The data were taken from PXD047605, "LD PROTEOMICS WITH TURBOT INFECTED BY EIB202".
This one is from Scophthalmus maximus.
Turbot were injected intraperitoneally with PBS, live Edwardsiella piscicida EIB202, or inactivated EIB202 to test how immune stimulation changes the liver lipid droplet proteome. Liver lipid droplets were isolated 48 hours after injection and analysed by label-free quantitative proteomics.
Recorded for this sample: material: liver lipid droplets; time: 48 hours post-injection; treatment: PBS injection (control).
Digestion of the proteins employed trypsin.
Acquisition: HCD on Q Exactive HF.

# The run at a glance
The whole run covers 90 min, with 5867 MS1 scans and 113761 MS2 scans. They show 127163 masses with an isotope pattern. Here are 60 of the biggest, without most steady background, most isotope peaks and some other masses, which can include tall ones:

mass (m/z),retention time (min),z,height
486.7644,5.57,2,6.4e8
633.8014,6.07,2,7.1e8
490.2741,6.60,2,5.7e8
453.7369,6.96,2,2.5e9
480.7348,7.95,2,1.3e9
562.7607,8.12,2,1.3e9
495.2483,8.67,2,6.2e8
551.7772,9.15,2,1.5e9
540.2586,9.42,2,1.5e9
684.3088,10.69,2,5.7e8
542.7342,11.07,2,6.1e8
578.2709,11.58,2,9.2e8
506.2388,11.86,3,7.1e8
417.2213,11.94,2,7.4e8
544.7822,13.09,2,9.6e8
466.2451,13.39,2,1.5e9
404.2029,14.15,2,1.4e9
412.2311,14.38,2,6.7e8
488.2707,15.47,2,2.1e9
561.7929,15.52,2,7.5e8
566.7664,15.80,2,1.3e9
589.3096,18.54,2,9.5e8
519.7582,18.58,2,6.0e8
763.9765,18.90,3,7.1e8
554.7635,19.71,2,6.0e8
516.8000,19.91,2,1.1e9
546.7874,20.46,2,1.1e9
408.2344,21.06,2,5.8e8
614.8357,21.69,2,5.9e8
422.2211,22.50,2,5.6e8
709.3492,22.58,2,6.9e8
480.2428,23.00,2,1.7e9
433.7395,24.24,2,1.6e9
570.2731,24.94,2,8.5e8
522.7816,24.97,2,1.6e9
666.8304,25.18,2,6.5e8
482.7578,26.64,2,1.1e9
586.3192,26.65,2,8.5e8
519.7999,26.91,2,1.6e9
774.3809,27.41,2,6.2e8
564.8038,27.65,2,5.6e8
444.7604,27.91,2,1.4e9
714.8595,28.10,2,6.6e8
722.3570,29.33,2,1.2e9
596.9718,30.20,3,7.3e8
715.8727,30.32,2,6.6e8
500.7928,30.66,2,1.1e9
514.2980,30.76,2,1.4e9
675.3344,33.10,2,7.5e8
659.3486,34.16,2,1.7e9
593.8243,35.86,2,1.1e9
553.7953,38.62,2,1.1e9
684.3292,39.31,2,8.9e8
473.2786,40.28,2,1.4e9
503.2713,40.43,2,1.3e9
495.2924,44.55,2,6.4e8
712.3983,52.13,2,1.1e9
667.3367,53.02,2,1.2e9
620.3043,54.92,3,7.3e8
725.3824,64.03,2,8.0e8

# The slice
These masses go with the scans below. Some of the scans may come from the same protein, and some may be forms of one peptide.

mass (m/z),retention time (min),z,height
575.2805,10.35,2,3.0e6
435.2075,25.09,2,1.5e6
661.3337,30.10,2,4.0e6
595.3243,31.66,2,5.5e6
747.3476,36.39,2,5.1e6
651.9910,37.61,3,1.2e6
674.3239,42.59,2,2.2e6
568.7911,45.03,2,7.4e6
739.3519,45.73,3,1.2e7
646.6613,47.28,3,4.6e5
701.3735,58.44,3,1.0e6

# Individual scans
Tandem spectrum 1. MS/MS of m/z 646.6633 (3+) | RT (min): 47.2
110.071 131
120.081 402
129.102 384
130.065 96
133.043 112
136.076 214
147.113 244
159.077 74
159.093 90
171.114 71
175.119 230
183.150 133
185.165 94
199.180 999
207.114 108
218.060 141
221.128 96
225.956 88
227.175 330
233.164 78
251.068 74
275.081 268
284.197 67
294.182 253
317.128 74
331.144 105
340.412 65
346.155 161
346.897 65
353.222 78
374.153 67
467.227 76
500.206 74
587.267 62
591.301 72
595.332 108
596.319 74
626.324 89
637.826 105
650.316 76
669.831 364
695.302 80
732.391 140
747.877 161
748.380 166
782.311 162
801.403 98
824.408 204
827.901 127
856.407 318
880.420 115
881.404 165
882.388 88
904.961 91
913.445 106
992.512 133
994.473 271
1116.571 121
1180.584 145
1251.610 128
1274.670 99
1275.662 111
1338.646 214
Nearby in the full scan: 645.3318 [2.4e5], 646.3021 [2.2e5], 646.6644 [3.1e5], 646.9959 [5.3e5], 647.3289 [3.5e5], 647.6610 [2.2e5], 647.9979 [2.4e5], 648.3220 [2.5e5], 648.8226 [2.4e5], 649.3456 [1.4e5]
What it could be: {"ILGC(cam)GVSASTM(ox)LHGMIFK": 0.90, "ILGC(cam)GVSASTMLHGM(ox)IFK": 0.10}
The peaks do not settle the modification site.
Source protein: T-complex protein 1 subunit theta (LOC118301188, A0A8D3C826)
Assigned peaks, taking the likeliest candidate: imm H at 110.07 | imm F at 120.08 | y1-H2O at 129.10 | imm C(cam) at 133.04 | y1 at 147.11 | int(SA) at 159.08 | int(LG) at 171.11 | a2 at 199.18 | int(GC(cam)) at 218.06 | b2 at 227.18 | int(GC(cam)G) at 275.08 | b3 at 284.20 | y2 at 294.18 | int(C(cam)GV) at 317.13 | int(LGC(cam)) at 331.14 | int(GC(cam)GV) at 374.15 | y5 at 595.33 | y11++ at 626.32 | y12++ at 669.83 | y6 at 732.39 | y14++ at 747.88 | y14++ M+1 at 748.38 | y16-CH4SO++ at 824.41 | y15++ at 827.90 | y16++ at 856.41 | y8 at 992.51 | y10 at 1180.58 | y11 at 1251.61 | y12 at 1338.65

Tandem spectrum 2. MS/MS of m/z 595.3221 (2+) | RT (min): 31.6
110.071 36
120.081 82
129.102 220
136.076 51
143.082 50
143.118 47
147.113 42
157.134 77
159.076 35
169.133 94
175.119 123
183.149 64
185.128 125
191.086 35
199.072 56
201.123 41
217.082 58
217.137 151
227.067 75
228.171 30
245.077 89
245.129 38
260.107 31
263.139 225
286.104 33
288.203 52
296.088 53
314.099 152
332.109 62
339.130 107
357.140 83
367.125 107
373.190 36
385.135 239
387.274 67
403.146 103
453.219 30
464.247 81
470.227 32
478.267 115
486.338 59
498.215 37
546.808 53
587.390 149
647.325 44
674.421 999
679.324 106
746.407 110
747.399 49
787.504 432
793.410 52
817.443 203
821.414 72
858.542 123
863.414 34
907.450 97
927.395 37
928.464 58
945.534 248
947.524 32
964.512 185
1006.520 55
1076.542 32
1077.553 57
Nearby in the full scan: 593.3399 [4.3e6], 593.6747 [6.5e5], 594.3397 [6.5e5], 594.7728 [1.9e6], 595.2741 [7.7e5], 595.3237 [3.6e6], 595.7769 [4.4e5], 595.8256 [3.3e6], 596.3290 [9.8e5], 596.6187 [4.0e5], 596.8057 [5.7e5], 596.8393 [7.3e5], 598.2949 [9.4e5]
What it could be: {"EDSAISTVVIR": 0.99}
Source protein: T-complex protein 1 subunit theta (LOC118301188, A0A8D3C826)
Assigned peaks: int(SA) at 159.08 | y1 at 175.12 | int(IS) at 201.12 | a2 at 217.08 | b2-H2O at 227.07 | b2 at 245.08 | y2 at 288.20 | b3-H2O at 314.10 | b3 at 332.11 | b4-H2O at 385.14 | y3 at 387.27 | b4 at 403.15 | y4 at 486.34 | b5-H2O at 498.22 | y5 at 587.39 | y6 at 674.42 | y7 at 787.50 | y8 at 858.54
Another precursor seems to contribute: IAVNSEVPFSK (2+), giving y1 at 147.11 | b2 at 185.13 | y4 at 478.27 | y7 at 793.41 | y8 at 907.45 | y9 at 1006.52 | y10 at 1077.55

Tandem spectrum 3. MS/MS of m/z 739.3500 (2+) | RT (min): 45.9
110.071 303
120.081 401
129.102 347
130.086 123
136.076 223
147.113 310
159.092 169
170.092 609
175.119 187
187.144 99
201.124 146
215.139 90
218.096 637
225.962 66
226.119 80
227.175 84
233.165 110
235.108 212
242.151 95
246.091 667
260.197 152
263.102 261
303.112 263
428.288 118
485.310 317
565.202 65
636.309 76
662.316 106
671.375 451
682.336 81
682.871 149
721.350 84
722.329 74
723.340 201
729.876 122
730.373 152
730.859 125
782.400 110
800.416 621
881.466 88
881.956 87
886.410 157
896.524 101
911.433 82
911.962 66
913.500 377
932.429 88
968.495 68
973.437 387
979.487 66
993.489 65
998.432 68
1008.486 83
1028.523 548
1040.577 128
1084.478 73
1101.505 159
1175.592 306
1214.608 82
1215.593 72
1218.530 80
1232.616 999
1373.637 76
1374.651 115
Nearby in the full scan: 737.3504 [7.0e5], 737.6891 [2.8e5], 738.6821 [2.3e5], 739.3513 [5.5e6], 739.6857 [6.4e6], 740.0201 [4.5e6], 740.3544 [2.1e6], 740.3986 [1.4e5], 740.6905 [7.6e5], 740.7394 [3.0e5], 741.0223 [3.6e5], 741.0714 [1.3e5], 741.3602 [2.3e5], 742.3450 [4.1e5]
What it could be: {"NMGFDIEGEGPALK": 0.99}
Source protein: T-complex protein 1 subunit theta (LOC118301188, A0A8D3C826)
Assigned peaks: imm F at 120.08 | y1-H2O at 129.10 | y1-NH3 at 130.09 | y1 at 147.11 | a2 at 218.10 | int(GPA) at 226.12 | int(FD-CO) at 235.11 | b2 at 246.09 | y2 at 260.20 | int(FD) at 263.10 | b3 at 303.11 | y4 at 428.29 | y5 at 485.31 | b5 at 565.20 | y7 at 671.38 | y13++ at 682.34 | y8-H2O at 782.40 | y8 at 800.42 | y9 at 913.50 | y10 at 1028.52 | y11 at 1175.59 | y12-H2O at 1214.61 | y12-NH3 at 1215.59 | y12 at 1232.62

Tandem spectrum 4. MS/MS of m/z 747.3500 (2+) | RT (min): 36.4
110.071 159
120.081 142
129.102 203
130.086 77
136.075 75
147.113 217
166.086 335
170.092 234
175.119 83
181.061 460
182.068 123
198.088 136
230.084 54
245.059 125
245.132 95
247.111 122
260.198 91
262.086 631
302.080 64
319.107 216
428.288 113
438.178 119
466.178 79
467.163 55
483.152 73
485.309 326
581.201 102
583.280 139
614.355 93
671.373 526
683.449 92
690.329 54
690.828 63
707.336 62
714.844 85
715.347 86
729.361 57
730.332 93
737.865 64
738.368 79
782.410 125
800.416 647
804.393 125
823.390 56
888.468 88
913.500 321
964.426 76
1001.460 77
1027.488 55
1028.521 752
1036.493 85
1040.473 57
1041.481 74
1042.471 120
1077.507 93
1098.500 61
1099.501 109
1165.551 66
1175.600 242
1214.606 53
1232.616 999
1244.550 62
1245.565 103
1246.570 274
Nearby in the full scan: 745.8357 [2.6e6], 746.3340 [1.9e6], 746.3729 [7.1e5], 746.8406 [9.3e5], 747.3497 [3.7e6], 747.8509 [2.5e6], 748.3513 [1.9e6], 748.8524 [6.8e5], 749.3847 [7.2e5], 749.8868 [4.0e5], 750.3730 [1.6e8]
Compared with scan 3, the neutral mass is about 16.00 Da heavier. Recurring here: that scan's y4, y5, y7, y8, y9, y10, y11 and y12. Moved by the same mass, divided by the ion's charge: that scan's b2 to 262.09, b3 to 319.11, b5 to 581.20, y13++ to 690.33.
What it could be: {"NM(ox)GFDIEGEGPALK": 0.99}
Source protein: T-complex protein 1 subunit theta (LOC118301188, A0A8D3C826)
Assigned peaks: imm F at 120.08 | y1-H2O at 129.10 | y1-NH3 at 130.09 | y1 at 147.11 | b2-CH4SO at 198.09 | b2-NH3 at 245.06 | y2 at 260.20 | b2 at 262.09 | b3-NH3 at 302.08 | b3 at 319.11 | y4 at 428.29 | a4 at 438.18 | b4 at 466.18 | int(M(ox)GFD) at 467.16 | y5 at 485.31 | b5 at 581.20 | y6 at 614.36 | y7 at 671.37 | y13++ at 690.33 | y13++ M+1 at 690.83 | y8-H2O at 782.41 | y8 at 800.42 | y9 at 913.50 | y10 at 1028.52 | y11 at 1175.60 | y12-H2O at 1214.61 | y12 at 1232.62

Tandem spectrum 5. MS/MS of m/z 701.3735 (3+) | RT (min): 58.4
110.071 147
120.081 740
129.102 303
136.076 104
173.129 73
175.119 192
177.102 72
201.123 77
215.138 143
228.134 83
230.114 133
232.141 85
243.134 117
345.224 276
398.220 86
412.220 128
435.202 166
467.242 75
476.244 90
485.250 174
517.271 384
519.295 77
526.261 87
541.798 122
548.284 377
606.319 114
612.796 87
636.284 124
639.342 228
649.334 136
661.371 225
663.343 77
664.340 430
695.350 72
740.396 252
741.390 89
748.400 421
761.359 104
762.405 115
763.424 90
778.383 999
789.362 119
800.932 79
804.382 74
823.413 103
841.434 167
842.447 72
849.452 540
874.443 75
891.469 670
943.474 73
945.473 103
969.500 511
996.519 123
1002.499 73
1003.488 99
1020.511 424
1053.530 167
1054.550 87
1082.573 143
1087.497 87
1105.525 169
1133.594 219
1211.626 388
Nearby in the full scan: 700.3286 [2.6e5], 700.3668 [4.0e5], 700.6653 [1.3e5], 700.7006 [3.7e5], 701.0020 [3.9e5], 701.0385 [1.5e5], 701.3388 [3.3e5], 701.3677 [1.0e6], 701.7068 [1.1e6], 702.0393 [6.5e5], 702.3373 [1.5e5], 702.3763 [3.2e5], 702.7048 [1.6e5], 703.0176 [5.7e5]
What it could be: unassigned

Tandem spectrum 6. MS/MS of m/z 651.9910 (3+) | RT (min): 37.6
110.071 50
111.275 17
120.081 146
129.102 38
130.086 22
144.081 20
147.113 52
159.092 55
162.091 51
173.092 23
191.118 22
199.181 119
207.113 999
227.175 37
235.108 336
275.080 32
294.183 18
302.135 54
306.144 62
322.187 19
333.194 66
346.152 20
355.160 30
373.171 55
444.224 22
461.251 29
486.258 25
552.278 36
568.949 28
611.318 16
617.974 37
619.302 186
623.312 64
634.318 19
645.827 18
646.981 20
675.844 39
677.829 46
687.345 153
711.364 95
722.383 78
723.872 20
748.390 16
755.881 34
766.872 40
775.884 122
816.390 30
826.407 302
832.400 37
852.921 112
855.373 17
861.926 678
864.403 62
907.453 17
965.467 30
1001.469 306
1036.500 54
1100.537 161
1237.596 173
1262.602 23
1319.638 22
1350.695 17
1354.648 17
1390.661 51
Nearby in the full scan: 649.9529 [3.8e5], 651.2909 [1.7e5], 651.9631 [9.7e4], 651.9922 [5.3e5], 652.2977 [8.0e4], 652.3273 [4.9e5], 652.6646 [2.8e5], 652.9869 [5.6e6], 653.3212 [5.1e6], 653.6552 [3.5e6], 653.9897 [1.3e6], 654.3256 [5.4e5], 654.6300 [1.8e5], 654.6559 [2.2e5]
Against scan 1, the neutral mass is about 15.98 Da heavier. Recurring here: scan 1's b2, y1 and y2. Shifted by that mass, divided by the ion's charge: scan 1's y5 to 611.32, y6 to 748.39, y11++ to 634.32, y12 to 1354.65, y12++ to 677.83.
What it could be: {"ILGC(cam)GVSASTM(ox)LHGM(ox)IFK": 0.90}
Source protein: T-complex protein 1 subunit theta (LOC118301188, A0A8D3C826)
Assigned peaks: imm H at 110.07 | imm F at 120.08 | y1-H2O at 129.10 | y1-NH3 at 130.09 | y1 at 147.11 | a2 at 199.18 | b2 at 227.18 | y2 at 294.18 | b4 at 444.22 | y5 at 611.32 | y11++ at 634.32 | y12-CH4SO++ at 645.83 | y12++ at 677.83 | b7 at 687.35 | y14-CH4SO++ at 723.87 | y6 at 748.39 | y14++ at 755.88 | y16-CH4SO++ at 832.40 | y16++ at 864.40 | y12 at 1354.65
Another precursor seems to contribute: SFATEAIHVGQEPEQWK (3+), giving b2 at 235.11 | b3 at 306.14 | y2 at 333.19 | y3 at 461.25 | y6 at 816.39 | y8 at 1001.47 | y9 at 1100.54 | y10 at 1237.60

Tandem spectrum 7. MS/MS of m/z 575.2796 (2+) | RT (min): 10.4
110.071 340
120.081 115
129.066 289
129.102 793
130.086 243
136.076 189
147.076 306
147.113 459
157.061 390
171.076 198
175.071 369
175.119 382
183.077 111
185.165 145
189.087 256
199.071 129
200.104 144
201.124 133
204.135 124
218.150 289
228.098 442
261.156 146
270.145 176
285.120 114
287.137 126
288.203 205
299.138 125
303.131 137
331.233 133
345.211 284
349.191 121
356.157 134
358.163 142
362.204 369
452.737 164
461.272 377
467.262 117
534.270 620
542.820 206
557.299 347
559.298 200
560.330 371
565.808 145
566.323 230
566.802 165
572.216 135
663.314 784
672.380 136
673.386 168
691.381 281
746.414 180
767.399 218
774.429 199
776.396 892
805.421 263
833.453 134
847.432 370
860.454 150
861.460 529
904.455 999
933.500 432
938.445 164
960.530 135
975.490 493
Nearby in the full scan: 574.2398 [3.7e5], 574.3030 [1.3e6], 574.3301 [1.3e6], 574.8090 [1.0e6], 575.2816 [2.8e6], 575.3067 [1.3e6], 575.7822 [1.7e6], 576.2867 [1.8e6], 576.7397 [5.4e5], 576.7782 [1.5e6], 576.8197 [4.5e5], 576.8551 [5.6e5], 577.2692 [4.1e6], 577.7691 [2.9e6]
What it could be: {"ESGANMVVTGGK": 0.99}
Source protein: T-complex protein 1 subunit theta (LOC118301188, A0A8D3C826)
Assigned peaks: y1-H2O at 129.10 | y1-NH3 at 130.09 | y1 at 147.11 | a2 at 189.09 | b2-H2O at 199.07 | y2 at 204.14 | y3 at 261.16 | y4 at 362.20 | y5 at 461.27 | b6-H2O at 572.22 | y7 at 691.38 | y8 at 805.42

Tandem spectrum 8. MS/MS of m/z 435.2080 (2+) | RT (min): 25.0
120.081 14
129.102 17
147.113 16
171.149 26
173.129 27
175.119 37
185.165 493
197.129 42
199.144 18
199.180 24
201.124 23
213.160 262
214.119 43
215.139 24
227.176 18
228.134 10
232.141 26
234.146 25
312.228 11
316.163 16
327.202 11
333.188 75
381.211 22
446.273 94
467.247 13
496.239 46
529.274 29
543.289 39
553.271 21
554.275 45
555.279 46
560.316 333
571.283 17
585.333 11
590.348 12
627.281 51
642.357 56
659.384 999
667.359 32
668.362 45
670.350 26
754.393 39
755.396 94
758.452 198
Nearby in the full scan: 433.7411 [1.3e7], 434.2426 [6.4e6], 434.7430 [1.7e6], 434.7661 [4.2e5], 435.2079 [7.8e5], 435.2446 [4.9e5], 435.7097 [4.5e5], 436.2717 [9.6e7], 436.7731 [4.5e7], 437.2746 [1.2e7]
What it could be: {"ELMDFSK": 0.85}
Source protein: T-complex protein 1 subunit theta (LOC118301188, A0A8D3C826)
Assigned peaks: imm F at 120.08 | y1-H2O at 129.10 | y1 at 147.11 | a2 at 215.14 | y2 at 234.15 | y3 at 381.21 | y4 at 496.24 | y5 at 627.28

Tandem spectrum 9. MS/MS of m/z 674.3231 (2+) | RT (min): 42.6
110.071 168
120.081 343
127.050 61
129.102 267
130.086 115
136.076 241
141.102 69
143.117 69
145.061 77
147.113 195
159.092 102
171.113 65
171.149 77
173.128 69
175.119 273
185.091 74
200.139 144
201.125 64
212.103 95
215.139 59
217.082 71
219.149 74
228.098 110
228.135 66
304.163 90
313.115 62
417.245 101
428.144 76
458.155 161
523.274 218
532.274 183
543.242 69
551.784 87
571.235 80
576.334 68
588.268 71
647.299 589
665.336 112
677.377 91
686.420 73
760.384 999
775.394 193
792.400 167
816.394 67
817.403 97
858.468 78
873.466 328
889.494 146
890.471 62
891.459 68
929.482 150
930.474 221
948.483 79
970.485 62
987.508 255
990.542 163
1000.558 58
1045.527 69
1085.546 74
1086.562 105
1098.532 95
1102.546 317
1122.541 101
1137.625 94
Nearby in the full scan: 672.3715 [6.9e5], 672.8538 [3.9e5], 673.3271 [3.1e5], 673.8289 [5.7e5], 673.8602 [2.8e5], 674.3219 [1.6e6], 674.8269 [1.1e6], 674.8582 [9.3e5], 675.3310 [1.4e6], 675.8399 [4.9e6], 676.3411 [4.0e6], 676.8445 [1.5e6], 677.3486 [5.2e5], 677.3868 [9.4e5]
What it could be: {"GSTDNLLDDIER": 0.99}
Source protein: T-complex protein 1 subunit theta (LOC118301188, A0A8D3C826)
Assigned peaks: b2-H2O at 127.05 | b2 at 145.06 | y1 at 175.12 | int(NL-CO) at 200.14 | int(TD) at 217.08 | b3-H2O at 228.10 | int(NL) at 228.14 | y2 at 304.16 | y3 at 417.25 | b5-NH3 at 458.16 | y4 at 532.27 | b6-NH3 at 571.24 | b6 at 588.27 | y5 at 647.30 | y6 at 760.38 | y7 at 873.47 | y8-NH3 at 970.49 | y8 at 987.51 | y9 at 1102.55

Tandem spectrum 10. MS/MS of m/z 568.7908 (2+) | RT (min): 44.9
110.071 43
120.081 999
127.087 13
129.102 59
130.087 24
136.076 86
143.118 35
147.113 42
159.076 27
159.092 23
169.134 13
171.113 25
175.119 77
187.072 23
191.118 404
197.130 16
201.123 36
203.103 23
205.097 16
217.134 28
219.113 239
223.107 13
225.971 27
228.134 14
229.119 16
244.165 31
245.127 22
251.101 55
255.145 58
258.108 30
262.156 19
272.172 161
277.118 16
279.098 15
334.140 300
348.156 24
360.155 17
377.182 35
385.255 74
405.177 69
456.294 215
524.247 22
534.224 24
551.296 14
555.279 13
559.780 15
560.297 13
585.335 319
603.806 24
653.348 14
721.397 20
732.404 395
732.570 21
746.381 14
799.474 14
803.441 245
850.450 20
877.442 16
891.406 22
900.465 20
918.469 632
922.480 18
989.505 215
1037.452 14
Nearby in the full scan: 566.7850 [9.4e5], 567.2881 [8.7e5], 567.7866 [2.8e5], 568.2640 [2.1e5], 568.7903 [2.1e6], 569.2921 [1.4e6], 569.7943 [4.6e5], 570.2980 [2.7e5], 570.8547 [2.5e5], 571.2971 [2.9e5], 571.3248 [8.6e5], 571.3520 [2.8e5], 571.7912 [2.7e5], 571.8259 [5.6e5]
What it could be: {"FADAFEALPR": 0.99}
Source protein: T-complex protein 1 subunit theta (LOC118301188, A0A8D3C826)
Assigned peaks: imm F at 120.08 | int(AD-CO) at 159.08 | y1 at 175.12 | int(AD) at 187.07 | a2 at 191.12 | b2 at 219.11 | y2-NH3 at 255.15 | int(ADA) at 258.11 | y2 at 272.17 | int(FE) at 277.12 | b3 at 334.14 | int(AFE) at 348.16 | a4 at 377.18 | y3 at 385.26 | b4 at 405.18 | y4 at 456.29 | prec-H2O++ at 559.78 | y5 at 585.34 | y6 at 732.40 | y7 at 803.44 | y8-H2O at 900.47 | y8 at 918.47 | y9 at 989.51

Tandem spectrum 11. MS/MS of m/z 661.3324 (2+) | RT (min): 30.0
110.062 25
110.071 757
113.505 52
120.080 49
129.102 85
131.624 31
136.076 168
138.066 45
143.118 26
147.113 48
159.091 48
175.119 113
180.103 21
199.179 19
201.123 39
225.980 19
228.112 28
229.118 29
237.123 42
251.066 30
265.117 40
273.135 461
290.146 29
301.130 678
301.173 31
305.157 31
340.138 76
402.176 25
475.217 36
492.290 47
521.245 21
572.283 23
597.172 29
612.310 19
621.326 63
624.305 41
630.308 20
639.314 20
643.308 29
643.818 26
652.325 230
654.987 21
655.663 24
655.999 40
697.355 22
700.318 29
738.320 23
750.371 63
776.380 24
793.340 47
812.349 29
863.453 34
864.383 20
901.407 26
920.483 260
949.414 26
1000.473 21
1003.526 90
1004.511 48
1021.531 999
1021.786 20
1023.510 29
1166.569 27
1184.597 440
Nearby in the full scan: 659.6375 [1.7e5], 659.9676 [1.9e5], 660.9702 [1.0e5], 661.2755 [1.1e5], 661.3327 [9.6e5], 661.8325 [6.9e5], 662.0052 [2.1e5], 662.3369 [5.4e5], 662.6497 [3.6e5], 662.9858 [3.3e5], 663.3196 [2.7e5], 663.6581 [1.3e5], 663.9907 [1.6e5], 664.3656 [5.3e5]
What it could be: {"HYTGLEEAVFR": 0.99}
Source protein: T-complex protein 1 subunit theta (LOC118301188, A0A8D3C826)
Assigned peaks: imm H at 110.07 | imm F at 120.08 | imm Y at 136.08 | y1 at 175.12 | int(YT-CO) at 237.12 | int(YT) at 265.12 | a2 at 273.14 | b2 at 301.13 | y2-NH3 at 305.16 | b3 at 402.18 | y4 at 492.29 | b5 at 572.28 | y5 at 621.33 | prec-H2O++ at 652.33 | y6 at 750.37 | b7-H2O at 812.35 | y7 at 863.45 | b8 at 901.41 | y8 at 920.48 | b9 at 1000.47 | y9-H2O at 1003.53 | y9-NH3 at 1004.51 | y9 at 1021.53 | y10-H2O at 1166.57 | y10 at 1184.60

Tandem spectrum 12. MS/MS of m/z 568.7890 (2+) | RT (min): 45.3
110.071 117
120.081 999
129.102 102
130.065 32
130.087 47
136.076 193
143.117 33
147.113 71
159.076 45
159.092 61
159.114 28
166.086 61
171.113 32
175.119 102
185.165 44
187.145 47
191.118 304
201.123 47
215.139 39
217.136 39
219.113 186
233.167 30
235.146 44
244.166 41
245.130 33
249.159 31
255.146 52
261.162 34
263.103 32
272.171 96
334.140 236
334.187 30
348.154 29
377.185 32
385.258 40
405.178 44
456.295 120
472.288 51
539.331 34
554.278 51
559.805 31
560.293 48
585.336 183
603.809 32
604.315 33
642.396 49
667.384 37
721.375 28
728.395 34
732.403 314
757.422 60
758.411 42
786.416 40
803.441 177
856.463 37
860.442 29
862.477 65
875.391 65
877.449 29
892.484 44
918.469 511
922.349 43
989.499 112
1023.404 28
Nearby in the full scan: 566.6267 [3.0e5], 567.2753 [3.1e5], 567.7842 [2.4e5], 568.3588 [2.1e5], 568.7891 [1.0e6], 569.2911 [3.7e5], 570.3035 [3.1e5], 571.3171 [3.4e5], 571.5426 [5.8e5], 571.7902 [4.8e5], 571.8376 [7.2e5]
Same precursor as scan 10 and at about the same time. Shared peaks include that scan's y2, y3, y4, y5, y6, y7, y8 and y9.
What it could be: {"FADAFEALPR": 0.99}
Source protein: T-complex protein 1 subunit theta (LOC118301188, A0A8D3C826)
Assigned peaks: imm F at 120.08 | y1 at 175.12 | a2 at 191.12 | b2 at 219.11 | y2-NH3 at 255.15 | y2 at 272.17 | b3 at 334.14 | int(AFE) at 348.15 | a4 at 377.19 | y3 at 385.26 | b4 at 405.18 | y4 at 456.30 | y5 at 585.34 | y6 at 732.40 | y7-NH3 at 786.42 | y7 at 803.44 | y8 at 918.47 | y9 at 989.50

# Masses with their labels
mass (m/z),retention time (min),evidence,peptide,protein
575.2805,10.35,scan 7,ESGANMVVTGGK,T-complex protein 1 subunit theta (A0A8D3C826)
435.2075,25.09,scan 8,ELMDFSK,T-complex protein 1 subunit theta (A0A8D3C826)
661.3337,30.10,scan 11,HYTGLEEAVFR,T-complex protein 1 subunit theta (A0A8D3C826)
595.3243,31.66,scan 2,EDSAISTVVIR,T-complex protein 1 subunit theta (A0A8D3C826)
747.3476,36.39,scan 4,NM(ox)GFDIEGEGPALK,T-complex protein 1 subunit theta (A0A8D3C826)
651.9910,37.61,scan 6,ILGC(cam)GVSASTM(ox)LHGM(ox)IFK,T-complex protein 1 subunit theta (A0A8D3C826)
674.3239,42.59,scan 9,GSTDNLLDDIER,T-complex protein 1 subunit theta (A0A8D3C826)
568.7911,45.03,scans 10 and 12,FADAFEALPR,T-complex protein 1 subunit theta (A0A8D3C826)
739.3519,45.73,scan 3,NMGFDIEGEGPALK,T-complex protein 1 subunit theta (A0A8D3C826)
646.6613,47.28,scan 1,ILGC(cam)GVSASTM(ox)LHGMIFK (site uncertain),T-complex protein 1 subunit theta (A0A8D3C826)
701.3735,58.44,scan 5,unknown,-

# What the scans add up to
- Scans 1, 2, 3, 4, 6, 7, 8, 9, 10, 11 and 12: 8 peptides of T-complex protein 1 subunit theta (LOC118301188, A0A8D3C826). These scans cover residues 21-31, 207-224, 264-270, 285-296, 368-390, 441-450 and 477-490 of its 602 residues.